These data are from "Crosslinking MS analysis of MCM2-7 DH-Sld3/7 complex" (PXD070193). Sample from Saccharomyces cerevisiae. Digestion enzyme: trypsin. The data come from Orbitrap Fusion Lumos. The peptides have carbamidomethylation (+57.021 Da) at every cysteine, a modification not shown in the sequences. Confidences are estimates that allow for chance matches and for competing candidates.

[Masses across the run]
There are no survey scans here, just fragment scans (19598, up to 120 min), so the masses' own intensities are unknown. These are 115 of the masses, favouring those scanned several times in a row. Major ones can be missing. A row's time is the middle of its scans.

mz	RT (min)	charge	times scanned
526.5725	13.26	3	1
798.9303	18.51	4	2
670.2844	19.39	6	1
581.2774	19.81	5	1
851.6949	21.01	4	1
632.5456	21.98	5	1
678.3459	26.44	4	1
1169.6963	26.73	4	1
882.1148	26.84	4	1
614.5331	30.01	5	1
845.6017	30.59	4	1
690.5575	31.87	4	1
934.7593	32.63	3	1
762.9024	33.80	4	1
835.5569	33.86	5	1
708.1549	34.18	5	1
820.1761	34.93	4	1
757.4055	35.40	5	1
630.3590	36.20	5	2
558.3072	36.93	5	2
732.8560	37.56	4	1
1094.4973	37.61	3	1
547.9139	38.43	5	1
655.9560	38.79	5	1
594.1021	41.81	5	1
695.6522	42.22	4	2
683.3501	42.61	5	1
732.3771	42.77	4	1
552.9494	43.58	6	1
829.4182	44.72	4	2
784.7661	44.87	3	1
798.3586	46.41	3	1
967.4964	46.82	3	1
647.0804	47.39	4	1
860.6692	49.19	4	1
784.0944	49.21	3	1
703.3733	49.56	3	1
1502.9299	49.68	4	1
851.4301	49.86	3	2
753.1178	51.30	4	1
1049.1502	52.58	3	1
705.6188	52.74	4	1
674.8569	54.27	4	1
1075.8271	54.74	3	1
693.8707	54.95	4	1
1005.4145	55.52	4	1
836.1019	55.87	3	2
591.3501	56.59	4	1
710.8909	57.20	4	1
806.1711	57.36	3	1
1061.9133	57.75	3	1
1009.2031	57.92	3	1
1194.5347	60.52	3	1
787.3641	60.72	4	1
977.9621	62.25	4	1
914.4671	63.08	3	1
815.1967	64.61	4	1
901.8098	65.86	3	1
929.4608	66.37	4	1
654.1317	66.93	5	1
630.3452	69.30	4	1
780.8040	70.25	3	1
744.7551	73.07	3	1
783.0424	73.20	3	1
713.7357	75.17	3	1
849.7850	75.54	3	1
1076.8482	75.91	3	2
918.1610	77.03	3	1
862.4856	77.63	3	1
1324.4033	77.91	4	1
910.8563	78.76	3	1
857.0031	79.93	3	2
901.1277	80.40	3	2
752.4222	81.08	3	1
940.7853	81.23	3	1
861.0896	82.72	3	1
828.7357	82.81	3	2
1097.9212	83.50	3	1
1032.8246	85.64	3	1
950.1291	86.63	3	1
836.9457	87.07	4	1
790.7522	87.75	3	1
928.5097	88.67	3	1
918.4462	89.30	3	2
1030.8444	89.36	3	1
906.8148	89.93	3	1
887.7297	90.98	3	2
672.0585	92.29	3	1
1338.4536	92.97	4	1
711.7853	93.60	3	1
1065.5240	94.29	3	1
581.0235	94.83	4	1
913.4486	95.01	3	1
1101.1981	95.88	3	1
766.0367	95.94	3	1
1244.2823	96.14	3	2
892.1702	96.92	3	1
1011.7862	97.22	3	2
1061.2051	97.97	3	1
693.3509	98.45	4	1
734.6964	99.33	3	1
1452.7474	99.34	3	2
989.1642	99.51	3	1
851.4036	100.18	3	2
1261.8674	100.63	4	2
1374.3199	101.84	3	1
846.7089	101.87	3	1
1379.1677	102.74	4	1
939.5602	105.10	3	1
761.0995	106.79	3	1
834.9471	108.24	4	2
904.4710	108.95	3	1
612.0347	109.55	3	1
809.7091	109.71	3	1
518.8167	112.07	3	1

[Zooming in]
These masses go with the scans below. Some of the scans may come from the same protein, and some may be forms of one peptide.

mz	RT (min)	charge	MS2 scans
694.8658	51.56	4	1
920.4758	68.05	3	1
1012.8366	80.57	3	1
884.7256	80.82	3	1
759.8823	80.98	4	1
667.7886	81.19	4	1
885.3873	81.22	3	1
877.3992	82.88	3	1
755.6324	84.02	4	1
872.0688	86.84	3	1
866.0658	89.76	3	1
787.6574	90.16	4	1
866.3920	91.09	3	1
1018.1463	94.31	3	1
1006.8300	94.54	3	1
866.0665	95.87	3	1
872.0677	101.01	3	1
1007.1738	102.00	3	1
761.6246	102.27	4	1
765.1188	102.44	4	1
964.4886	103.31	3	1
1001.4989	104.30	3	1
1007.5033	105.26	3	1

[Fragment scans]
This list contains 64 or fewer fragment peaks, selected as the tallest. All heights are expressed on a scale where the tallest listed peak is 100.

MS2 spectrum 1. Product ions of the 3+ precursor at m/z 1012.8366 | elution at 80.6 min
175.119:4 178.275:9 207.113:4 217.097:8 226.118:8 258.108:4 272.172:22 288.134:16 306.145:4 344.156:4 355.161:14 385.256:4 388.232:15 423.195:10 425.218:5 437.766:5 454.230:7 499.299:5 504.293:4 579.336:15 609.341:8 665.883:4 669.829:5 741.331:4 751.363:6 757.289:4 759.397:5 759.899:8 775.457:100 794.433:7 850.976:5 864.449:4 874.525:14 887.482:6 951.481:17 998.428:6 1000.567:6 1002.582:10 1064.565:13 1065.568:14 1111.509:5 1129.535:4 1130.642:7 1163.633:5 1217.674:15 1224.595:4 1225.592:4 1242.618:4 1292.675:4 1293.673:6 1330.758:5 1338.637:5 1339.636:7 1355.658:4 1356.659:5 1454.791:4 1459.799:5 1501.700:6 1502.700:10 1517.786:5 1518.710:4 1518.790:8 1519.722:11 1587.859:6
Plausible peptides:
1. QTEDLYHQ[+0.9840]LLNYPQEVISIM[+15.9949]DQTIK - 0.40
2. QTEDLYHQLLNYPQEVISIM[+15.9949]DQTIK at M+1 - 0.25
3. QTEDLYHQLLN[+0.9840]YPQEVISIM[+15.9949]DQTIK - 0.10
4. Q[+0.9840]TEDLYHQLLNYPQEVISIM[+15.9949]DQTIK - 0.05
Source protein: DNA replication licensing factor MCM4 (MCM4, P30665)
Annotated peaks (top candidate): 951.481 = y8, 1065.568 = y9 isotope, 355.161 = int(PQE), 1064.565 = y9, 1502.700 = b12-H2O isotope, 759.899 = y13(2+) isotope, 1518.790 = y13 isotope, 454.230 = int(PQEV), 1501.700 = b12-H2O, 1000.567 = y9-CH4SO, 998.428 = b8-H2O, 887.482 = y8-CH4SO, 751.363 = y6, 1293.673 = y11 isotope, 1111.509 = b9-H2O, 1338.637 = b22(2+), 759.397 = y13(2+), 1163.633 = y10, 1517.786 = y13, 864.449 = y7, 1225.592 = b10-H2O isotope, 1292.675 = y11, 1224.595 = b10-H2O

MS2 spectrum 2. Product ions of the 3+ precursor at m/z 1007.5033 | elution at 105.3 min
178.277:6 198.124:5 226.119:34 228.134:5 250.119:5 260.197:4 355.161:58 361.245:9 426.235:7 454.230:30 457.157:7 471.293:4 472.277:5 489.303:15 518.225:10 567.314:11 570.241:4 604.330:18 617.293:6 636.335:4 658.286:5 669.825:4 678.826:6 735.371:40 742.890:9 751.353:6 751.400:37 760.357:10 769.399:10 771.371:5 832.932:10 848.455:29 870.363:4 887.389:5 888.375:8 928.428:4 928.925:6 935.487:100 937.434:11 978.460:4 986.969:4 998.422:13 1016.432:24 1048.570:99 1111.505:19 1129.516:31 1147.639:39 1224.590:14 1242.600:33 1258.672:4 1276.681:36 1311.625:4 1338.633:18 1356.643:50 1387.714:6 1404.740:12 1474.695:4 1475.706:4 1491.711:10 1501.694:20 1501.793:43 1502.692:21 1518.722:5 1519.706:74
Plausible peptides:
1. Q[+0.9840]TEDLYHQLLNYPQEVISIMDQTIK - 0.75
2. QTEDLYHQ[+0.9840]LLNYPQEVISIMDQTIK - 0.15
Source protein: DNA replication licensing factor MCM4 (MCM4, P30665)
Annotated peaks (top candidate): 935.487 = y8, 1048.570 = y9, 1519.706 = b12, 355.161 = int(PQE), 1356.643 = b11, 1501.793 = y13, 735.371 = y6, 1147.639 = y10, 751.400 = y13(2+), 1276.681 = y11, 226.119 = int(PQ), 1242.600 = b10, 1129.516 = b9, 454.230 = int(PQEV), 848.455 = y7, 1016.432 = b8, 1502.692 = b12-NH3, 1501.694 = b12-H2O, 1111.505 = b9-H2O, 604.330 = y5, 1338.633 = b11-H2O, 489.303 = y4, 1224.590 = b10-H2O, 998.422 = b8-H2O, 1404.740 = y12, 937.434 = b15(2+), 567.314 = int(PQEVI), 1491.711 = a12, 760.357 = b12(2+), 518.225 = int(YPQE), 832.932 = y14(2+), 361.245 = y3, 742.890 = y13-NH3(2+), 888.375 = b7, 457.157 = b4-H2O, 751.353 = b12-H2O(2+), 678.826 = b11(2+), 1387.714 = y12-NH3, 928.925 = b15-NH3(2+), 472.277 = y4-NH3, 228.134 = int(LN), 198.124 = int(PQ-CO), 870.363 = b7-H2O, 570.241 = b5-H2O, 986.969 = b16(2+), 928.428 = b15-H2O(2+), 1258.672 = y11-H2O, 471.293 = y4-H2O, 260.197 = y2, 978.460 = b16-NH3(2+), 669.825 = b11-H2O(2+)

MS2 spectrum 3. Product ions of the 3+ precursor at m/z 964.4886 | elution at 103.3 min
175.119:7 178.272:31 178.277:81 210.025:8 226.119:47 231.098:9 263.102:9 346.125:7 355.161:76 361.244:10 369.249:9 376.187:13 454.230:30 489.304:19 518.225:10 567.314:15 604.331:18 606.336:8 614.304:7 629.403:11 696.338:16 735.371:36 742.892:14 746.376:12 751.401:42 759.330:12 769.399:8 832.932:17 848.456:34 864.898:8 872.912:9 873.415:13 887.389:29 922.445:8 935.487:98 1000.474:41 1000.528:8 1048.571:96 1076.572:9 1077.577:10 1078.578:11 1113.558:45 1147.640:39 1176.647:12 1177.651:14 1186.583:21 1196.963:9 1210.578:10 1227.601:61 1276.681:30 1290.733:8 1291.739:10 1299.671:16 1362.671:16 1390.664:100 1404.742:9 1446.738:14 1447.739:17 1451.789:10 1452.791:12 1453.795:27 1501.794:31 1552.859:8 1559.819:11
Plausible peptides:
1. TEDLYHQLLNYPQEVISIMDQTIK - 0.99
Source protein: DNA replication licensing factor MCM4 (MCM4, P30665)
Annotated peaks: 1390.664 = b11, 935.487 = y8, 1048.571 = y9, 355.161 = int(PQE), 1227.601 = b10, 226.119 = int(PQ), 1113.558 = b9, 751.401 = y13(2+), 1000.474 = b8, 1147.640 = y10, 735.371 = y6, 848.456 = y7, 1501.794 = y13, 1276.681 = y11, 454.230 = int(PQEV), 887.389 = b7, 489.304 = y4, 604.331 = y5, 832.932 = y14(2+), 1362.671 = a11, 567.314 = int(PQEVI), 742.892 = y13-NH3(2+), 873.415 = b14(2+) isotope, 759.330 = b6, 361.244 = y3, 518.225 = int(YPQE), 1210.578 = b10-NH3, 1404.742 = y12, 872.912 = b14(2+), 231.098 = b2, 922.445 = b15(2+), 346.125 = b3, 614.304 = b10(2+)

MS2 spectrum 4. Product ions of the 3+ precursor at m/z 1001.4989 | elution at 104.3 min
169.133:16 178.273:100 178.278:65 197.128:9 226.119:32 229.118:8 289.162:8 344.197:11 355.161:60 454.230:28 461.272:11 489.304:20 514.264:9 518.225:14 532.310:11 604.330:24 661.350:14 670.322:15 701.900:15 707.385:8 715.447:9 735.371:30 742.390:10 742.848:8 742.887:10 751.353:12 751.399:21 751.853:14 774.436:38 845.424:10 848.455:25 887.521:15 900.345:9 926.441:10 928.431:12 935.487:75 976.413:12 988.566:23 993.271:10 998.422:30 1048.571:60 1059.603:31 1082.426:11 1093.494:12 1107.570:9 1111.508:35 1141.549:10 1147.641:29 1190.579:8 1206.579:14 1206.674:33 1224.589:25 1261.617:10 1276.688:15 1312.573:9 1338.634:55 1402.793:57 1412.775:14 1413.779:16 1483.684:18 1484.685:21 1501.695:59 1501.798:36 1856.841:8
Against scan 3, this peptide measures about 111.03 Da heavier. Recurring here: that scan's y6, y7, y8, y9, y10, y11, y13 and y13(2+). Moved by the same mass: that scan's b7 to 998.422 (b8 here), b8 to 1111.508 (b9 here), b9 to 1224.589 (b10 here), b10 to 1338.634 (b11 here), b11 to 1501.695 (b12 here).
Plausible peptides:
1. [-17.0265]-QTEDLYHQLLNYPQEVISIMDQTIK - 0.99
Source protein: DNA replication licensing factor MCM4 (MCM4, P30665)
Annotated peaks: 935.487 = y8, 355.161 = int(PQE), 1048.571 = y9, 1501.695 = b12, 1338.634 = b11, 1501.798 = y13, 1111.508 = b9, 226.119 = int(PQ), 735.371 = y6, 998.422 = b8, 1147.641 = y10, 454.230 = int(PQEV), 1224.589 = b10, 848.455 = y7, 604.330 = y5, 1484.685 = b12-H2O isotope, 751.399 = y13(2+), 489.304 = y4, 1483.684 = b12-H2O, 1276.688 = y11, 518.225 = int(YPQE), 1206.579 = b10-H2O, 751.853 = b12(2+) isotope, 1093.494 = b9-H2O, 751.353 = b12(2+), 928.431 = b15(2+), 742.887 = y13-NH3(2+), 742.390 = y13-H2O(2+), 229.118 = int(DL)

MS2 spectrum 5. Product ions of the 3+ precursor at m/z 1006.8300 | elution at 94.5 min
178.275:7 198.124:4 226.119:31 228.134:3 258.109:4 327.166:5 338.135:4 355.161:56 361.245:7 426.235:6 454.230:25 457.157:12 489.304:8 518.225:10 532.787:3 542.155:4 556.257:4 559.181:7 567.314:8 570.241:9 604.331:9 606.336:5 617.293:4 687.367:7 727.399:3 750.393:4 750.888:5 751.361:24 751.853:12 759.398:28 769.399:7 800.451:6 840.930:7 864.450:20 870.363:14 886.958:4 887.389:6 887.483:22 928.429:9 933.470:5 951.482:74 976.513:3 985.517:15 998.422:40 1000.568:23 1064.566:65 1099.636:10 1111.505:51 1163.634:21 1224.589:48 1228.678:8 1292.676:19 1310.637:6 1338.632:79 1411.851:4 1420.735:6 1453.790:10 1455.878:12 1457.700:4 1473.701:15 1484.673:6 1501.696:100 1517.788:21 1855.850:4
Relative to scan 4, the neutral mass is about 15.99 Da heavier. Shared peaks include scan 4's b8, b9, b10, b11, b12, b15(2+), y4 and y5. Shifted by that mass: that scan's y6 to 751.361, y7 to 864.450, y8 to 951.482, y9 to 1064.566, y10 to 1163.634.
Plausible peptides:
1. [-17.0265]-QTEDLYHQLLNYPQEVISIM[+15.9949]DQTIK - 0.99
Source protein: DNA replication licensing factor MCM4 (MCM4, P30665)
Annotated peaks: 1501.696 = b12, 1338.632 = b11, 951.482 = y8, 1064.566 = y9, 355.161 = int(PQE), 1111.505 = b9, 1224.589 = b10, 998.422 = b8, 226.119 = int(PQ), 759.398 = y13(2+), 454.230 = int(PQEV), 751.361 = y6, 1000.568 = y9-CH4SO, 887.483 = y8-CH4SO, 1517.788 = y13, 1163.634 = y10, 864.450 = y7, 1292.676 = y11, 1473.701 = a12, 870.363 = b7, 457.157 = b4, 1099.636 = y10-CH4SO, 1453.790 = y13-CH4SO, 518.225 = int(YPQE), 928.429 = b15(2+), 604.331 = y5, 570.241 = b5, 567.314 = int(PQEVI), 489.304 = y4, 1228.678 = y11-CH4SO, 687.367 = y6-CH4SO, 840.930 = y14(2+), 361.245 = y3, 1484.673 = b12-NH3, 1310.637 = a11, 800.451 = y7-CH4SO, 1420.735 = y12, 933.470 = y8-H2O, 750.888 = y13-NH3(2+), 1855.850 = b15, 198.124 = int(PQ-CO), 556.257 = b9(2+), 750.393 = y13-H2O(2+), 258.109 = int(QE), 228.134 = int(LN), 532.787 = y9(2+), 727.399 = y13-CH4SO(2+)

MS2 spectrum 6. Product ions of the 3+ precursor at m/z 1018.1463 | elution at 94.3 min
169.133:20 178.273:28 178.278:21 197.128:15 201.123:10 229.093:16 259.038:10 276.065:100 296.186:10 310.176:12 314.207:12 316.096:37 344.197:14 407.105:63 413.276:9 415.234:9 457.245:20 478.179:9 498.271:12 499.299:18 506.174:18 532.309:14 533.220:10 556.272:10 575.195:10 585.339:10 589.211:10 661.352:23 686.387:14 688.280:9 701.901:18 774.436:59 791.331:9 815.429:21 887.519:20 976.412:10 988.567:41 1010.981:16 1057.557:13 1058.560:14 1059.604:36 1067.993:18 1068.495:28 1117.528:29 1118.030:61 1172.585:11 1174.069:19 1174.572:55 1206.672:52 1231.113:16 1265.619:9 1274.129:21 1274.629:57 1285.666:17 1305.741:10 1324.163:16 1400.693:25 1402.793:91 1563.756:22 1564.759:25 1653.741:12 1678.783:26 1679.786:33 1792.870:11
Plausible peptides:
1. DCMVSLIVDNNLDYDLDEIETKFYK - 0.99
Source protein: DNA replication licensing factor MCM4 (MCM4, P30665)
Annotated peaks: 276.065 = b2, 407.105 = b3, 1118.030 = y18(2+) isotope, 1274.629 = y21(2+) isotope, 1679.786 = y13 isotope, 1117.528 = y18(2+), 1068.495 = y17(2+) isotope, 1678.783 = y13, 1400.693 = y11, 1564.759 = y12 isotope, 1563.756 = y12, 815.429 = y6, 1274.129 = y21(2+), 457.245 = y3, 1174.069 = y19(2+), 506.174 = b4, 1067.993 = y17(2+), 1285.666 = y10, 1058.560 = y8 isotope, 686.387 = y5, 1057.557 = y8, 310.176 = y2, 314.207 = int(SLI), 1172.585 = y9, 585.339 = y4, 575.195 = b5-H2O, 688.280 = b6-H2O, 413.276 = int(VSLI), 1265.619 = y21-NH3(2+), 478.179 = a4

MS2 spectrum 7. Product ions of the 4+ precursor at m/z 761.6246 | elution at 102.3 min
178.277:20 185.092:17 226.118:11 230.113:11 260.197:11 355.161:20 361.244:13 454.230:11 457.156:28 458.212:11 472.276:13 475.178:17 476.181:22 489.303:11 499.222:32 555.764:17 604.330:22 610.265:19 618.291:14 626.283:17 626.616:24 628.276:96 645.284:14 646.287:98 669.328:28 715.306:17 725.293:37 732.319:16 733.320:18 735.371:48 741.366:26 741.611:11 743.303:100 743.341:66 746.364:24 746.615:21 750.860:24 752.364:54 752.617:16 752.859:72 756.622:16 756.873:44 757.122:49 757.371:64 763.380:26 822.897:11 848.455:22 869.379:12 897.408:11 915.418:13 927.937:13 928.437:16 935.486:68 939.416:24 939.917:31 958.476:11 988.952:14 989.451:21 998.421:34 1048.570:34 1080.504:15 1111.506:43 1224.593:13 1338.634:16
Plausible peptides:
1. QTEDLYHQLLNYPQEVISIMDQTIK with an aluminium ion in place of three protons (+23.958 Da) (unlocalised) - 0.40
Source protein: DNA replication licensing factor MCM4 (MCM4, P30665), if the peptide is right
Annotated peaks: 935.486 = y8, 757.371 = prec-NH3(4+), 757.122 = prec-H2O(4+), 735.371 = y6, 1111.506 = b9-NH3, 1048.570 = y9, 998.421 = b8-NH3, 499.222 = b8-H2O(2+), 939.917 = b15-H2O(2+), 669.328 = b11-H2O(2+), 457.156 = b4-NH3, 763.380 = y13(2+), 750.860 = b12-H2O(2+), 476.181 = int(MDQT), 604.330 = y5, 848.455 = y7, 989.451 = b16-H2O(2+), 555.764 = b9-H2O(2+), 1338.634 = b11-NH3, 732.319 = b6-H2O, 361.244 = y3, 1224.593 = b10-NH3, 472.276 = y4-NH3, 869.379 = b7-H2O, 958.476 = y16(2+), 489.303 = y4, 230.113 = b2, 226.118 = int(PQ), 260.197 = y2

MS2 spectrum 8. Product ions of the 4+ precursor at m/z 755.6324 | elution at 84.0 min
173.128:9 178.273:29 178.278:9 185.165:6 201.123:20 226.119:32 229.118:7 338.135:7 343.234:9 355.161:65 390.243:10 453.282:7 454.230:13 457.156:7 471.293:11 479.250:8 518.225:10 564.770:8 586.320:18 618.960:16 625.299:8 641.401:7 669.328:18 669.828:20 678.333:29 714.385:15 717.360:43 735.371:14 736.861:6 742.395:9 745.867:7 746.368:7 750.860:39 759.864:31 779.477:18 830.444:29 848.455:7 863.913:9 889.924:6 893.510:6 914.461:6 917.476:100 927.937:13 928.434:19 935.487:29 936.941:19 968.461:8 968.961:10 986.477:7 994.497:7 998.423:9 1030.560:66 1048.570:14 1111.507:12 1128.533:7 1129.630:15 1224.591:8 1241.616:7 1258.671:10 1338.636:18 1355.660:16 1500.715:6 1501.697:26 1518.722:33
Against scan 4, this peptide measures about 17.03 Da heavier. Recurring here: that scan's y6, y7, y8 and y9. Moved by the same mass, divided by the ion's charge: scan 4's b9 to 1128.533, b10 to 1241.616, b11 to 1355.660, b12 to 1518.722, b12(2+) to 759.864.
Plausible peptides:
1. QTEDLYHQLLNYPQEVISIMDQTIK - 0.90
Source protein: DNA replication licensing factor MCM4 (MCM4, P30665)
Annotated peaks: 917.476 = y8-H2O, 1030.560 = y9-H2O, 355.161 = int(PQE), 717.360 = y6-H2O, 750.860 = b12-H2O(2+), 1518.722 = b12, 226.119 = int(PQ), 759.864 = b12(2+), 678.333 = b11(2+), 935.487 = y8, 830.444 = y7-H2O, 1501.697 = b12-NH3, 669.828 = b11-H2O(2+) isotope, 201.123 = int(IS), 928.434 = b15-NH3(2+), 936.941 = b15(2+), 669.328 = b11-H2O(2+), 586.320 = y5-H2O, 1338.636 = b11-NH3, 1355.660 = b11, 1129.630 = y10-H2O, 1048.570 = y9, 735.371 = y6, 927.937 = b15-H2O(2+), 454.230 = int(PQEV), 1111.507 = b9-NH3, 471.293 = y4-H2O, 1258.671 = y11-H2O, 518.225 = int(YPQE), 173.128 = int(IS-CO), 863.913 = b14-NH3(2+), 998.423 = b8-NH3, 343.234 = y3-H2O, 742.395 = y13-H2O(2+), 564.770 = b9(2+), 1224.591 = b10-NH3, 1241.616 = b10, 848.455 = y7, 1128.533 = b9, 229.118 = int(DL), 986.477 = b16(2+), 457.156 = b4-NH3, 1500.715 = b12-H2O

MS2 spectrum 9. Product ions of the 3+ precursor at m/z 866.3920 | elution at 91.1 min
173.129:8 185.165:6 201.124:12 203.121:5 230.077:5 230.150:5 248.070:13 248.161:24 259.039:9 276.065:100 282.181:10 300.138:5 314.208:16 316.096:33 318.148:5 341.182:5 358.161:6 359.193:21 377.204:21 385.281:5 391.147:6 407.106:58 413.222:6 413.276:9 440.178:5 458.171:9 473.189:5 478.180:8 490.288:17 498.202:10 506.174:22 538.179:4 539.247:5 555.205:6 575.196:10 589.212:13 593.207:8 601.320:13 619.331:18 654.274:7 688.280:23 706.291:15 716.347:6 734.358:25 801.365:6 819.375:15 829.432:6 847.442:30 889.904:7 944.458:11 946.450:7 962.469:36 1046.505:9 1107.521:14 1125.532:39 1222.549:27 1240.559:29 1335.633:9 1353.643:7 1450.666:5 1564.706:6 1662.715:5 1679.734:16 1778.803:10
Plausible peptides:
1. DCMVSLIVDNN[-17.0265]LDYDLDEIETK - 0.50
2. DCMVSLIVDN[-17.0265]NLDYDLDEIETK - 0.25
Source protein: DNA replication licensing factor MCM4 (MCM4, P30665), if the peptide is right
Annotated peaks (top candidate): 276.065 = b2, 407.106 = b3, 1125.532 = y9, 962.469 = y8, 847.442 = y7, 1240.559 = y10, 1222.549 = y10-H2O, 734.358 = y6, 248.161 = y2, 688.280 = b6-H2O, 506.174 = b4, 359.193 = y3-H2O, 377.204 = y3, 619.331 = y5, 490.288 = y4, 314.208 = int(SLI), 1679.734 = y14, 706.291 = b6, 819.375 = b7, 1107.521 = y9-H2O, 601.320 = y5-H2O, 248.070 = a2, 201.124 = int(SL), 944.458 = y8-H2O, 575.196 = b5-H2O, 1778.803 = y15, 413.276 = int(VSLI), 1046.505 = y18(2+), 1335.633 = y11-H2O, 478.180 = a4, 593.207 = b5, 173.129 = int(SL-CO), 889.904 = y15(2+), 1353.643 = y11, 946.450 = y16(2+), 829.432 = y7-H2O, 801.365 = b7-H2O, 391.147 = int(CMV), 716.347 = y6-H2O, 358.161 = int(LDE), 1564.706 = y13, 1662.715 = y14-NH3, 1450.666 = y12, 230.150 = y2-H2O, 230.077 = int(DN), 300.138 = int(MVS-H2O), 440.178 = int(DNN[-17.0265]L), 318.148 = int(MVS), 473.189 = int(DLDE)

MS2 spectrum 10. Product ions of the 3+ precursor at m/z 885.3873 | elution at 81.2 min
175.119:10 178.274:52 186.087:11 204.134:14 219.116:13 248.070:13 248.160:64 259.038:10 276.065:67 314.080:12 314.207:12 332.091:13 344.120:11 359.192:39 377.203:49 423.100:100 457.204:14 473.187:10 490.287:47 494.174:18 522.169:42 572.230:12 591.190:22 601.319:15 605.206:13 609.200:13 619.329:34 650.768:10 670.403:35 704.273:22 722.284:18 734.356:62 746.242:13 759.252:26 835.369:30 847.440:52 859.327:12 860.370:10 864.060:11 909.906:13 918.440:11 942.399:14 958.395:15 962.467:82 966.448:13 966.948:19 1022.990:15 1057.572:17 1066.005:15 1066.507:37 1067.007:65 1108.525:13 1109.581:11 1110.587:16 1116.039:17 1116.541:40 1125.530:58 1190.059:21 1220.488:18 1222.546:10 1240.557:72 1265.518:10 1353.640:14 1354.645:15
Plausible peptides:
1. DCM[+15.9949]VSLIVDNNLDYDLDEIETK with an aluminium ion in place of three protons (+23.958 Da) (unlocalised) - 0.90
Source protein: DNA replication licensing factor MCM4 (MCM4, P30665)
Annotated peaks: 423.100 = b3, 962.467 = y8, 1240.557 = y10, 276.065 = b2, 248.160 = y2, 734.356 = y6, 1125.530 = y9, 847.440 = y7, 377.203 = y3, 490.287 = y4, 522.169 = b4, 359.192 = y3-H2O, 619.329 = y5, 835.369 = b7, 704.273 = b6-H2O, 591.190 = b5-H2O, 722.284 = b6, 494.174 = a4, 1354.645 = y11 isotope, 601.319 = y5-H2O, 1353.640 = y11, 457.204 = int(NNLD), 609.200 = b5, 248.070 = a2, 314.207 = int(SLI), 473.187 = int(DLDE), 1222.546 = y10-H2O

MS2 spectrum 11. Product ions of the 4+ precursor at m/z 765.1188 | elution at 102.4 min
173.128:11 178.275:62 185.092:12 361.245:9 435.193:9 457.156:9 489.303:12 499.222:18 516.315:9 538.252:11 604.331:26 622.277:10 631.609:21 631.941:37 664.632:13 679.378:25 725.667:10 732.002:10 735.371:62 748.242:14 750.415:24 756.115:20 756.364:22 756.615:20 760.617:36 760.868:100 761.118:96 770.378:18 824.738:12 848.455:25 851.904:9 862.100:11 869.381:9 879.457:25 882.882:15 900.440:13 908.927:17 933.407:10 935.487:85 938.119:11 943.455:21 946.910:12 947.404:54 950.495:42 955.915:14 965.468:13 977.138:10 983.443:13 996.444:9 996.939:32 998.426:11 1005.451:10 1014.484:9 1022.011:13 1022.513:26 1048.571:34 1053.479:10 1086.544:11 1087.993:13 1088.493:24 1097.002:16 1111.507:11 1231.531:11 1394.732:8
Relative to scan 8, this peptide measures about 37.95 Da heavier. The peaks in common include scan 8's y6, y7, y8 and y9. Moved by the same mass, divided by the ion's charge: scan 8's b15(2+) to 955.915, b16(2+) to 1005.451.
Plausible peptides:
1. QTEDLYHQLLNYPQEVISIMDQTIK, carrying a calcium ion in place of two protons (+37.947 Da) at an undetermined site - 0.90
Source protein: DNA replication licensing factor MCM4 (MCM4, P30665)
Annotated peaks: 760.868 = prec-NH3(4+), 761.118 = prec-NH3(4+) isotope, 935.487 = y8, 735.371 = y6, 947.404 = b15-NH3(2+), 760.617 = prec-H2O(4+), 1048.571 = y9, 996.939 = b16-NH3(2+), 604.331 = y5, 1022.513 = y17(2+) isotope, 848.455 = y7, 943.455 = y23(3+), 499.222 = b8-H2O(2+), 770.378 = y13(2+), 908.927 = y15(2+), 1097.002 = b18-NH3(2+), 955.915 = b15(2+), 900.440 = y22(3+), 965.468 = y16(2+), 1022.011 = y17(2+), 489.303 = y4, 946.910 = b15-H2O(2+), 998.426 = b8-NH3, 1111.507 = b9-NH3, 862.100 = y21(3+), 1053.479 = b17-NH3(2+), 977.138 = y24(3+), 1005.451 = b16(2+), 996.444 = b16-H2O(2+), 851.904 = y14(2+), 869.381 = b7-H2O, 361.245 = y3, 435.193 = b7-H2O(2+), 457.156 = b4-NH3

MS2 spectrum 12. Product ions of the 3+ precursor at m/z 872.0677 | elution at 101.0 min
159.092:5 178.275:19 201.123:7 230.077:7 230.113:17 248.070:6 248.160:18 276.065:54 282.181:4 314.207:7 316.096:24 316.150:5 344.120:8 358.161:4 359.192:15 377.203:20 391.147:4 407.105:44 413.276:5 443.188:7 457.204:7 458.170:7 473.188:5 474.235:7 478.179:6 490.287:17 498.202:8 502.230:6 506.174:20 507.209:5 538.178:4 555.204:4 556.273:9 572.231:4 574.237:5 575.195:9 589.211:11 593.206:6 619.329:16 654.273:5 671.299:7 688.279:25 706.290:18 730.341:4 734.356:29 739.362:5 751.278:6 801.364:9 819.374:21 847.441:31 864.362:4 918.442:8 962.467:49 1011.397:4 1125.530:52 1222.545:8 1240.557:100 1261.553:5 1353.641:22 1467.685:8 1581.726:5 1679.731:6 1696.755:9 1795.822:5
Relative to scan 6, the neutral mass is about 438.24 Da lighter. Shared peaks include scan 6's b2, b3 and b4. Shifted by that mass: scan 6's y6 to 377.203 (y3 here), y8 to 619.329 (y5 here), y9 to 734.356 (y6 here), y10 to 847.441 (y7 here), y11 to 962.467 (y8 here).
Plausible peptides:
1. DCMVSLIVDNNLDYDLDEIETK - 0.99
Source protein: DNA replication licensing factor MCM4 (MCM4, P30665)
Annotated peaks: 1240.557 = y10, 276.065 = b2, 1125.530 = y9, 962.467 = y8, 407.105 = b3, 847.441 = y7, 734.356 = y6, 688.279 = b6-H2O, 1353.641 = y11, 819.374 = b7, 506.174 = b4, 377.203 = y3, 706.290 = b6, 248.160 = y2, 490.287 = y4, 619.329 = y5, 359.192 = y3-H2O, 1696.755 = y14, 575.195 = b5-H2O, 801.364 = b7-H2O, 344.120 = int(DNN), 1467.685 = y12, 918.442 = b8, 1222.545 = y10-H2O, 201.123 = int(SL), 314.207 = int(SLI), 443.188 = int(VDNN), 230.077 = int(DN), 457.204 = int(DNNL), 593.206 = b5, 478.179 = a4, 1679.731 = y14-NH3, 248.070 = a2, 1581.726 = y13, 1261.553 = b11, 473.188 = int(DLDE), 413.276 = int(VSLI), 1795.822 = y15, 507.209 = int(LDYD), 391.147 = int(CMV), 358.161 = int(LDE)

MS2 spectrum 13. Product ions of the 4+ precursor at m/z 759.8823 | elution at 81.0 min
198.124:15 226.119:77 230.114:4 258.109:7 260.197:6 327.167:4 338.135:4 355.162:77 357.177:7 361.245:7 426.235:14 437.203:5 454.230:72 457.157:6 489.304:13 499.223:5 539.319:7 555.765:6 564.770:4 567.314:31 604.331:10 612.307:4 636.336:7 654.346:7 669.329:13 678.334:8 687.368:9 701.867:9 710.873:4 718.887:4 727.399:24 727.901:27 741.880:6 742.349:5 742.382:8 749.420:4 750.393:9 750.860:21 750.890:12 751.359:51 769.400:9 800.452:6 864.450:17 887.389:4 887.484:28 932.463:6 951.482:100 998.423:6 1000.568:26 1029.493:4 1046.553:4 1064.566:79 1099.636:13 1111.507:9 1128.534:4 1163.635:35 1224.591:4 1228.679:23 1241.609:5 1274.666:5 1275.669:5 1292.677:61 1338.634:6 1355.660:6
Plausible peptides:
1. QTEDLYHQLLNYPQEVISIM[+15.9949]DQTIK at M+1 - 0.99
Source protein: DNA replication licensing factor MCM4 (MCM4, P30665)
Annotated peaks: 951.482 = y8, 1064.566 = y9, 355.162 = int(PQE), 226.119 = int(PQ), 454.230 = int(PQEV), 1292.677 = y11, 751.359 = y6, 1163.635 = y10, 567.314 = int(PQEVI), 887.484 = y8-CH4SO, 1000.568 = y9-CH4SO, 1228.679 = y11-CH4SO, 750.860 = b12-H2O(2+), 864.450 = y7, 198.124 = int(PQ-CO), 669.329 = b11-H2O(2+), 1099.636 = y10-CH4SO, 489.304 = y4, 750.890 = y13-NH3(2+), 604.331 = y5, 1111.507 = b9-NH3, 701.867 = y12-H2O(2+), 687.368 = y6-CH4SO, 750.393 = y13-H2O(2+), 678.334 = b11(2+), 357.177 = int(QEV), 361.245 = y3, 654.346 = int(PQEVIS), 258.109 = int(QE), 1338.634 = b11-NH3, 800.452 = y7-CH4SO, 457.157 = b4-NH3, 998.423 = b8-NH3, 1355.660 = b11, 260.197 = y2, 555.765 = b9-H2O(2+), 1275.669 = y11-H2O isotope, 1274.666 = y11-H2O, 1241.609 = b10, 499.223 = b8-H2O(2+), 1046.553 = y9-H2O, 1224.591 = b10-NH3, 230.114 = b2, 564.770 = b9(2+), 710.873 = y12(2+), 612.307 = b10-H2O(2+), 1128.534 = b9, 887.389 = b7

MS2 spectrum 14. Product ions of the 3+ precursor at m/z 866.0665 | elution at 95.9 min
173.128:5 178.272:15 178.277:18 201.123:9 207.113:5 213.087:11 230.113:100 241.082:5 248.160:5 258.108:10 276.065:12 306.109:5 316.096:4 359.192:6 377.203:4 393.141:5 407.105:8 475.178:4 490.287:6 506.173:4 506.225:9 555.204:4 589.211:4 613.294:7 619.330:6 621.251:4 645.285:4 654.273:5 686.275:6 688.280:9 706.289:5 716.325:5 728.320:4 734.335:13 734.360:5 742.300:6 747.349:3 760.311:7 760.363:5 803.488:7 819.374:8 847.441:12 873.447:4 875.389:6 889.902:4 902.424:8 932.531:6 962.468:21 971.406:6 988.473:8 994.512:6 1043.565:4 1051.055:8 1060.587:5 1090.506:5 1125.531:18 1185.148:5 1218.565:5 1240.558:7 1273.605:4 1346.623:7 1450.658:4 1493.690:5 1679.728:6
Plausible peptides: no peptide assigned

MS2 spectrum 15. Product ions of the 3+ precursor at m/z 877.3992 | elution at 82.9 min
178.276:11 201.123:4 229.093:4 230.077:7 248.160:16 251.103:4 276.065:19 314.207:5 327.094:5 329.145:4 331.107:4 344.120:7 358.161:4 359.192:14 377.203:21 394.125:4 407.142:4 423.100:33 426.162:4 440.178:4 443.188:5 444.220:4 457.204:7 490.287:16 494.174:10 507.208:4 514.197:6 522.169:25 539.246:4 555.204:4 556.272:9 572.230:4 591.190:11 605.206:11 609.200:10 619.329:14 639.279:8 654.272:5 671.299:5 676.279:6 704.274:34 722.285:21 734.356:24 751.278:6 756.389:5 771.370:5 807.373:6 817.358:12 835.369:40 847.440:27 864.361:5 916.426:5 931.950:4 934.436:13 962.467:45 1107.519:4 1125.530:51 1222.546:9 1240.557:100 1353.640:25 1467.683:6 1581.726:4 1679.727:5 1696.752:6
Against scan 12, the neutral mass is about 15.99 Da heavier. Shared peaks include scan 12's y7, y8, y9, y10, y11, y12, y13 and y14. Shifted by that mass: scan 12's b3 to 423.100, b4 to 522.169, b5 to 609.200, b6 to 722.285, b7 to 835.369.
Plausible peptides:
1. DCM[+15.9949]VSLIVDNNLDYDLDEIETK - 0.99
Source protein: DNA replication licensing factor MCM4 (MCM4, P30665)
Annotated peaks: 1240.557 = y10, 1125.530 = y9, 962.467 = y8, 835.369 = b7, 704.274 = b6-H2O, 423.100 = b3, 847.440 = y7, 522.169 = b4, 1353.640 = y11, 734.356 = y6, 377.203 = y3, 722.285 = b6, 276.065 = b2, 490.287 = y4, 248.160 = y2, 619.329 = y5, 359.192 = y3-H2O, 934.436 = b8, 817.358 = b7-H2O, 591.190 = b5-H2O, 609.200 = b5, 494.174 = a4, 1222.546 = y10-H2O, 230.077 = int(DN), 457.204 = int(DNNL), 344.120 = int(DNN), 1467.683 = y12, 1696.752 = y14, 807.373 = a7, 1679.727 = y14-NH3, 443.188 = int(VDNN), 916.426 = b8-H2O, 314.207 = int(SLI), 771.370 = b7-CH4SO, 507.208 = int(LDYD), 229.093 = int(NN), 1107.519 = y9-H2O, 394.125 = int(DYD), 329.145 = int(VDN), 1581.726 = y13, 407.142 = int(CM[+15.9949]V), 358.161 = int(LDE), 201.123 = int(SL)

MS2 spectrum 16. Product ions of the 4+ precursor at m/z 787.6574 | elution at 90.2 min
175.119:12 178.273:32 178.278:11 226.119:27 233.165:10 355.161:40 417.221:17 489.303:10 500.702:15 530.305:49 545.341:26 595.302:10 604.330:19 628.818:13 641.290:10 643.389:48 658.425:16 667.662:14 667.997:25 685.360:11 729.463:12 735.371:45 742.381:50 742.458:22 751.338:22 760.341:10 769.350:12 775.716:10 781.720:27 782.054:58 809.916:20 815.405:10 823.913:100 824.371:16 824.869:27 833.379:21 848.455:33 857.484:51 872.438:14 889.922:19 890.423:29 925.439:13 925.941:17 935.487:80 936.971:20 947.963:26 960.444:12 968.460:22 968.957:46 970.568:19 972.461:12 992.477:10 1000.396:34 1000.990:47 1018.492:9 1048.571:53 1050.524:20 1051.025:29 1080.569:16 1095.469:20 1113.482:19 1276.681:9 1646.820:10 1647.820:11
Compared with scan 8, the neutral mass is about 128.10 Da heavier. Recurring here: scan 8's y6, y7, y8 and y9. Shifted by that mass, divided by the ion's charge: scan 8's b9(2+) to 628.818 (b10(2+) here), b11(2+) to 742.381 (b12(2+) here), b12 to 1646.820 (b13 here), b12(2+) to 823.913 (b13(2+) here), b15(2+) to 1000.990 (b16(2+) here).
Plausible peptides:
1. KQTEDLYHQLLNYPQEVISIMDQTIK - 0.99
Source protein: DNA replication licensing factor MCM4 (MCM4, P30665)
Annotated peaks: 823.913 = b13(2+), 935.487 = y8, 1048.571 = y9, 742.381 = b12(2+), 1000.990 = b16(2+), 735.371 = y6, 355.161 = int(PQE), 848.455 = y7, 1051.025 = b17(2+) isotope, 667.997 = b16(3+) isotope, 1050.524 = b17(2+), 604.330 = y5, 667.662 = b16(3+), 872.438 = b14(2+), 628.818 = b10(2+), 685.360 = b11(2+), 1647.820 = y14-NH3, 489.303 = y4, 815.405 = b13-NH3(2+), 992.477 = b16-NH3(2+), 1646.820 = b13, 1276.681 = y11

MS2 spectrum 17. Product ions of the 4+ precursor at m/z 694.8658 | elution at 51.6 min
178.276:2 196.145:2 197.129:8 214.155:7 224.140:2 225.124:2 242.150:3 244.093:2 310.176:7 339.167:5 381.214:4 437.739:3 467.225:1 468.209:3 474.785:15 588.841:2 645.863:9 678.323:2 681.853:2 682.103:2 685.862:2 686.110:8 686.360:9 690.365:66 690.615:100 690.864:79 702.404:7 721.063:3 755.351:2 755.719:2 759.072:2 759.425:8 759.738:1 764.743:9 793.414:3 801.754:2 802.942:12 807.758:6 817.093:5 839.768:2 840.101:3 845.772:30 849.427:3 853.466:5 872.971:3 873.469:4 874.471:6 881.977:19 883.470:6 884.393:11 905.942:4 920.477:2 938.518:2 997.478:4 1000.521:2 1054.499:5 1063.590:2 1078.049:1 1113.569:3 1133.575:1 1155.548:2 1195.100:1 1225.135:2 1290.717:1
Plausible peptides:
1. QLNEMRELGTSNLNLDARNLLAYK - 0.99
Source protein: DNA replication licensing factor MCM4 (MCM4, P30665)
Annotated peaks: 690.615 = prec-NH3(4+), 690.864 = prec-NH3(4+) isotope, 690.365 = prec-H2O(4+), 845.772 = y22(3+), 881.977 = y16(2+), 474.785 = y8(2+), 802.942 = y14(2+), 884.393 = b7-NH3, 645.863 = y11(2+), 764.743 = y20(3+), 759.425 = y13(2+), 214.155 = a2, 310.176 = y2, 702.404 = y12(2+), 807.758 = y21(3+), 883.470 = y23(3+), 339.167 = b3-NH3, 853.466 = y15(2+), 1054.499 = b9-NH3, 905.942 = b16-H2O(2+), 873.469 = y16-NH3(2+), 381.214 = y3, 997.478 = b8-NH3, 468.209 = b4-NH3, 872.971 = y16-H2O(2+), 242.150 = b2, 721.063 = y19(3+), 224.140 = b2-H2O, 225.124 = b2-NH3, 588.841 = y10(2+), 1155.548 = b10-NH3, 755.351 = b6-NH3, 244.093 = int(NE), 938.518 = y17(2+), 678.323 = b12-H2O(2+), 1225.135 = b22-H2O(2+), 1063.590 = y9, 1133.575 = b20-NH3(2+), 467.225 = b4-H2O, 1290.717 = y11

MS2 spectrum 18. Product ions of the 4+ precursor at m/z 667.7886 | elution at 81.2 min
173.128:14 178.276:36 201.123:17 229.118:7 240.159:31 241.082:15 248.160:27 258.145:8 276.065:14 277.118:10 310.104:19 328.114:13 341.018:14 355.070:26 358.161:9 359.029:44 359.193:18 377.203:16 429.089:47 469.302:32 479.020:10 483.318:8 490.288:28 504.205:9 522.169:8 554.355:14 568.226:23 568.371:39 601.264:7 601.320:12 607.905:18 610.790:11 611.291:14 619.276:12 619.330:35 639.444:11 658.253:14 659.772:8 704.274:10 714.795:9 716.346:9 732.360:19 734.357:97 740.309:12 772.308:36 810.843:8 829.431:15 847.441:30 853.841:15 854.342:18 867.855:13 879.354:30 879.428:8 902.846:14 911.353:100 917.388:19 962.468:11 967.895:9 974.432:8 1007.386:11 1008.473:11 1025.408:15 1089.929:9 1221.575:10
Relative to scan 15, the neutral mass is about 37.95 Da heavier. The peaks in common include that scan's b4, y2, y3, y4, y5, y6, y7 and y8.
Plausible peptides:
1. DCM[+15.9949]VSLIVDNNLDYDLDEIETK + a calcium ion in place of two protons (+37.947 Da) (site open) - 0.90
Source protein: DNA replication licensing factor MCM4 (MCM4, P30665)
Annotated peaks: 734.357 = y6, 619.330 = y5, 847.441 = y7, 490.288 = y4, 248.160 = y2, 917.388 = y15(2+), 359.193 = y3-H2O, 377.203 = y3, 829.431 = y7-H2O, 276.065 = b2, 867.855 = y14(2+), 601.320 = y5-H2O, 962.468 = y8, 704.274 = b6-H2O, 358.161 = int(LDE), 716.346 = y6-H2O, 522.169 = b4

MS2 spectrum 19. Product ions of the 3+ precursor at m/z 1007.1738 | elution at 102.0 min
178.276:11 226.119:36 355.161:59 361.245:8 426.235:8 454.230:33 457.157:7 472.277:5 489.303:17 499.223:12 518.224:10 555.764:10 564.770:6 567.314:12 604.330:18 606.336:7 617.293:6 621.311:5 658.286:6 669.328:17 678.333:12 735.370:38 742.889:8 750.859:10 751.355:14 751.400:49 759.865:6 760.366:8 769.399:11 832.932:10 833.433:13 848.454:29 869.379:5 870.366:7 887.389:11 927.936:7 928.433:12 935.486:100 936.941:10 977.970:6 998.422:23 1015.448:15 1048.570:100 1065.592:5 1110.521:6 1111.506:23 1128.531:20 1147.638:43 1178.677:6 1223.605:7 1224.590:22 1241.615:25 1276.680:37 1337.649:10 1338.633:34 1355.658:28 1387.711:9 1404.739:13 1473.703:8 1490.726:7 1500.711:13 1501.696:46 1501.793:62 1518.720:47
The same neutral mass as scan 8, in a different charge state, but 18 min later. Recurring here: that scan's b11(2+), b12, b12(2+), b15(2+), y6, y7, y8 and y9.
Plausible peptides:
1. QTEDLYHQLLNYPQEVISIMDQTIK - 0.99
Source protein: DNA replication licensing factor MCM4 (MCM4, P30665)
Annotated peaks: 1048.570 = y9, 935.486 = y8, 1501.793 = y13, 355.161 = int(PQE), 751.400 = y13(2+), 1518.720 = b12, 1501.696 = b12-NH3, 1147.638 = y10, 735.370 = y6, 1276.680 = y11, 226.119 = int(PQ), 1338.633 = b11-NH3, 454.230 = int(PQEV), 848.454 = y7, 1355.658 = b11, 1241.615 = b10, 1111.506 = b9-NH3, 998.422 = b8-NH3, 1224.590 = b10-NH3, 1128.531 = b9, 604.330 = y5, 489.303 = y4, 669.328 = b11-H2O(2+), 1015.448 = b8, 751.355 = b12-NH3(2+), 1404.739 = y12, 1500.711 = b12-H2O, 833.433 = y14(2+) isotope, 499.223 = b8-H2O(2+), 567.314 = int(PQEVI), 678.333 = b11(2+), 928.433 = b15-NH3(2+), 887.389 = b7, 936.941 = b15(2+), 555.764 = b9-H2O(2+), 832.932 = y14(2+), 750.859 = b12-H2O(2+), 518.224 = int(YPQE), 1337.649 = b11-H2O, 1387.711 = y12-NH3, 361.245 = y3, 742.889 = y13-NH3(2+), 760.366 = b12(2+) isotope, 1490.726 = a12, 870.366 = b7-NH3, 927.936 = b15-H2O(2+), 457.157 = b4-NH3, 1223.605 = b10-H2O, 1110.521 = b9-H2O, 977.970 = b16-NH3(2+), 564.770 = b9(2+), 759.865 = b12(2+), 869.379 = b7-H2O, 621.311 = b10(2+), 472.277 = y4-NH3

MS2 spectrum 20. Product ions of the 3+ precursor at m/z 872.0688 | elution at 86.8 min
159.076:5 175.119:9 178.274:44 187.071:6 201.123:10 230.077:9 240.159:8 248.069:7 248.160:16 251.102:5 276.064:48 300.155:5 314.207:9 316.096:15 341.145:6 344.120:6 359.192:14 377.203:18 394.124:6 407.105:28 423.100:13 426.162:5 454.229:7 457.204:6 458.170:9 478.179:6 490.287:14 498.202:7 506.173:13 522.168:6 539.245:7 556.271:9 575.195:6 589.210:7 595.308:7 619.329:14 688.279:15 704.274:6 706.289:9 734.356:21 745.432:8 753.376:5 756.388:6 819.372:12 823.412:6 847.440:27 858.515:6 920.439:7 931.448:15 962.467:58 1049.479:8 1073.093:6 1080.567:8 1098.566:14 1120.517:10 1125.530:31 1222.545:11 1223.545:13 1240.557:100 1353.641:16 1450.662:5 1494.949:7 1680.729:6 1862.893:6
The same precursor as scan 12, but 14 min earlier. The peaks in common include scan 12's y4, y5, y6, y7, y8, y9, y10 and y11.
Plausible peptides:
1. DCMVSLIVDNNLDYDLDEIETK - 0.99
Source protein: DNA replication licensing factor MCM4 (MCM4, P30665)
Annotated peaks: 1240.557 = y10, 962.467 = y8, 276.064 = b2, 1125.530 = y9, 407.105 = b3, 847.440 = y7, 734.356 = y6, 377.203 = y3, 1353.641 = y11, 248.160 = y2, 688.279 = b6-H2O, 490.287 = y4, 359.192 = y3-H2O, 619.329 = y5, 1223.545 = y10-H2O isotope, 506.173 = b4, 819.372 = b7, 1222.545 = y10-H2O, 201.123 = int(SL), 314.207 = int(SLI), 230.077 = int(DN), 706.289 = b6, 248.069 = a2, 394.124 = int(DYD), 457.204 = int(DNNL), 344.120 = int(DNN), 575.195 = b5-H2O, 478.179 = a4, 1450.662 = y12-NH3

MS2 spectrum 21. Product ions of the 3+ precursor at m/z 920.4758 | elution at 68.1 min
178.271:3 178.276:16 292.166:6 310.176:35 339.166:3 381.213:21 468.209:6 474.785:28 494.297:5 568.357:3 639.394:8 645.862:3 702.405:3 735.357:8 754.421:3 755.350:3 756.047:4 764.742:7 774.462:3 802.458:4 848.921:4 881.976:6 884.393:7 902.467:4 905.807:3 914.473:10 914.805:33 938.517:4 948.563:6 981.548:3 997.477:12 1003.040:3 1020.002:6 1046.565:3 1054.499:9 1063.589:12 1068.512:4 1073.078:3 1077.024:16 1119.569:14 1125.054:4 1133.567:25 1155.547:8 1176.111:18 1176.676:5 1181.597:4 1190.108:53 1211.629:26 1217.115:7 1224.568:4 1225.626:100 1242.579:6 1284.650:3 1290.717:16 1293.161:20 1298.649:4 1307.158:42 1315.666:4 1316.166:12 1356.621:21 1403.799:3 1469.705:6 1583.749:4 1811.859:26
Compared with scan 17, this peptide measures about 17.03 Da lighter. The peaks in common include scan 17's y3, y8(2+), y9, y11, y11(2+), y12(2+), y16(2+) and y17(2+).
Plausible peptides:
1. [-17.0265]-QLNEMRELGTSNLNLDARNLLAYK - 0.99
Source protein: DNA replication licensing factor MCM4 (MCM4, P30665)
Annotated peaks: 1225.626 = b22(2+), 1190.108 = b21(2+), 1307.158 = b23(2+), 310.176 = y2, 914.805 = prec-NH3(3+), 474.785 = y8(2+), 1811.859 = b16, 1133.567 = b20(2+), 381.213 = y3, 1356.621 = b12, 1077.024 = b19(2+), 1290.717 = y11, 997.477 = b8, 1063.589 = y9, 914.473 = prec-H2O(3+), 1054.499 = b9, 735.357 = b13(2+), 1155.547 = b10, 884.393 = b7, 1217.115 = b22-NH3(2+), 948.563 = y8, 1242.579 = b11, 881.976 = y16(2+), 1469.705 = b13, 292.166 = y2-H2O, 1020.002 = b18(2+), 468.209 = b4, 1176.676 = y10, 494.297 = y4, 848.921 = b15(2+), 1583.749 = b14, 1298.649 = b23-NH3(2+), 1181.597 = b21-NH3(2+), 1224.568 = b11-H2O, 1068.512 = b19-NH3(2+), 1125.054 = b20-NH3(2+), 938.517 = y17(2+), 1003.040 = y18(2+), 1403.799 = y12, 645.862 = y11(2+), 1046.565 = y9-NH3, 339.166 = b3, 702.405 = y12(2+), 755.350 = b6

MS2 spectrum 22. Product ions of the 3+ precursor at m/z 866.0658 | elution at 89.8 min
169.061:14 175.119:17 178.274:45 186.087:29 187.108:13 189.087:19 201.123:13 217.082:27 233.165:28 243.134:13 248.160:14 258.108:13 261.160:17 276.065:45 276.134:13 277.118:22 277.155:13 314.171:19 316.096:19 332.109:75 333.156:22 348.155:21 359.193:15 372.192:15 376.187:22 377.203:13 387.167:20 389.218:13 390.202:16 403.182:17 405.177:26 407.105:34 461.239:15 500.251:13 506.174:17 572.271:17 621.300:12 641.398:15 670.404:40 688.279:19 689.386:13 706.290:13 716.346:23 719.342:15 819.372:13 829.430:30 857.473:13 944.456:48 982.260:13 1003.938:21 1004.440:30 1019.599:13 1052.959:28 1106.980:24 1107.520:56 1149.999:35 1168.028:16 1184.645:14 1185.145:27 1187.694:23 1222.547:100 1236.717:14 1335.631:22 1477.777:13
Compared with scan 12, the neutral mass is about 18.01 Da lighter. Shared peaks include scan 12's b2, b3, b4, b6, b7, y2 and y3. Moved by the same mass: that scan's y6 to 716.346, y7 to 829.430, y8 to 944.456, y9 to 1107.520, y10 to 1222.547.
Plausible peptides:
1. DCMVSLIVDNNLDYDLD[-18.0106]EIETK - 0.50
2. DCMVSLIVDNNLDYDLDE[-18.0106]IETK - 0.35
Source protein: DNA replication licensing factor MCM4 (MCM4, P30665)
Annotated peaks (top candidate): 1222.547 = y10, 1107.520 = y9, 944.456 = y8, 276.065 = b2, 407.105 = b3, 829.430 = y7, 716.346 = y6, 1335.631 = y11, 688.279 = b6-H2O, 506.174 = b4, 359.193 = y3-H2O, 248.160 = y2, 819.372 = b7, 706.290 = b6, 377.203 = y3

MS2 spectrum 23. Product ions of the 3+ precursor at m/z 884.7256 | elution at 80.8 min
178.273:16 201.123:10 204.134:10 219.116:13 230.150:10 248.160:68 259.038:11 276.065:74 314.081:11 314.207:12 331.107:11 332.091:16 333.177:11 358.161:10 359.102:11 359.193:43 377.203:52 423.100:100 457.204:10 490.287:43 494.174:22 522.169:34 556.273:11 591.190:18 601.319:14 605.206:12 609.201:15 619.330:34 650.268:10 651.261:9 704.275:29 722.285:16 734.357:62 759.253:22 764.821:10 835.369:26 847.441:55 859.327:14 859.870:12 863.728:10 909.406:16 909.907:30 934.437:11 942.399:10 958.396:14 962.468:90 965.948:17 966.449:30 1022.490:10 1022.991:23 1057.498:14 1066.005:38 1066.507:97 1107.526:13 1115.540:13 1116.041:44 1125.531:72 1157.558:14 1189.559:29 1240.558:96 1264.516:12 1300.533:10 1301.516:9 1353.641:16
Compared with scan 15, this peptide measures about 21.98 Da heavier. The peaks in common include scan 15's y4, y5, y6, y7, y8, y9, y10 and y11.
Plausible peptides:
1. DCM[+15.9949]VSLIVDNNLDYDLDEIETK and a sodium ion in place of a proton (+21.982 Da), position not fixed by the fragments - 0.90
Source protein: DNA replication licensing factor MCM4 (MCM4, P30665)
Annotated peaks: 423.100 = b3, 1240.558 = y10, 962.468 = y8, 276.065 = b2, 1125.531 = y9, 248.160 = y2, 734.357 = y6, 847.441 = y7, 377.203 = y3, 490.287 = y4, 359.193 = y3-H2O, 1066.005 = y18(2+), 619.330 = y5, 522.169 = b4, 909.907 = y15(2+) isotope, 966.449 = y16(2+) isotope, 704.275 = b6-H2O, 835.369 = b7, 1022.991 = y17(2+) isotope, 494.174 = a4, 591.190 = b5-H2O, 965.948 = y16(2+), 1353.641 = y11, 722.285 = b6, 909.406 = y15(2+), 609.201 = b5, 601.319 = y5-H2O, 1057.498 = y18-NH3(2+), 1115.540 = y19(2+), 1107.526 = y9-H2O, 859.870 = y14(2+), 314.207 = int(SLI), 359.102 = b3-CH4SO, 934.437 = b8, 1022.490 = y17(2+), 201.123 = int(SL), 230.150 = y2-H2O, 457.204 = int(NNLD), 358.161 = int(LDE)

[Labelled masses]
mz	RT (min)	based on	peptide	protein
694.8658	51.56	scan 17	QLNEMRELGTSNLNLDARNLLAYK	MCM4
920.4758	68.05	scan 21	[-17.0265]-QLNEMRELGTSNLNLDARNLLAYK	MCM4
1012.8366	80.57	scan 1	QTEDLYHQ[+0.9840]LLNYPQEVISIM[+15.9949]DQTIK (modification uncertain)	MCM4
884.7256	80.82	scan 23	DCM[+15.9949]VSLIVDNNLDYDLDEIETK with a sodium ion in place of a proton (+21.982 Da); the site is not settled	MCM4
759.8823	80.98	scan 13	QTEDLYHQLLNYPQEVISIM[+15.9949]DQTIK at M+1	MCM4
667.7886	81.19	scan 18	DCM[+15.9949]VSLIVDNNLDYDLDEIETK + a calcium ion in place of two protons (+37.947 Da) (site open)	MCM4
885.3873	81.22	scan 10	DCM[+15.9949]VSLIVDNNLDYDLDEIETK plus an aluminium ion in place of three protons (+23.958 Da), site not determined	MCM4
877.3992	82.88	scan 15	DCM[+15.9949]VSLIVDNNLDYDLDEIETK	MCM4
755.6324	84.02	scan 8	QTEDLYHQLLNYPQEVISIMDQTIK	MCM4
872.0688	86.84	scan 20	DCMVSLIVDNNLDYDLDEIETK	MCM4
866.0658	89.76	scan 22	DCMVSLIVDNNLDYDLD[-18.0106]EIETK (site uncertain)	MCM4
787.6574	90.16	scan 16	KQTEDLYHQLLNYPQEVISIMDQTIK	MCM4
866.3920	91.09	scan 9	DCMVSLIVDNN[-17.0265]LDYDLDEIETK (only a guess)	MCM4, if the peptide is right
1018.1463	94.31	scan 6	DCMVSLIVDNNLDYDLDEIETKFYK	MCM4
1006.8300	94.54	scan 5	[-17.0265]-QTEDLYHQLLNYPQEVISIM[+15.9949]DQTIK	MCM4
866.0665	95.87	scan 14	not assigned	-
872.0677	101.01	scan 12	DCMVSLIVDNNLDYDLDEIETK	MCM4
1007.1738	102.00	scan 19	QTEDLYHQLLNYPQEVISIMDQTIK	MCM4
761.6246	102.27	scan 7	QTEDLYHQLLNYPQEVISIMDQTIK with an aluminium ion in place of three protons (+23.958 Da) (unlocalised) (only a guess)	MCM4, if the peptide is right
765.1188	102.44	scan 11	QTEDLYHQLLNYPQEVISIMDQTIK with a calcium ion in place of two protons (+37.947 Da) (unlocalised)	MCM4
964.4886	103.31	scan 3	TEDLYHQLLNYPQEVISIMDQTIK	MCM4
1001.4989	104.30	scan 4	[-17.0265]-QTEDLYHQLLNYPQEVISIMDQTIK	MCM4
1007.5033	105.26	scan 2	Q[+0.9840]TEDLYHQLLNYPQEVISIMDQTIK (site uncertain)	MCM4

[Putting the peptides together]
- Scans 1, 2, 3, 4, 5, 6, 8, 10, 11, 12, 13, 15, 16, 17, 18, 19, 20, 21, 22 and 23: 6 peptides of DNA replication licensing factor MCM4 (MCM4, P30665). These scans cover residues 229-302 of its 933 residues. Scans 7 and 9 may belong here too.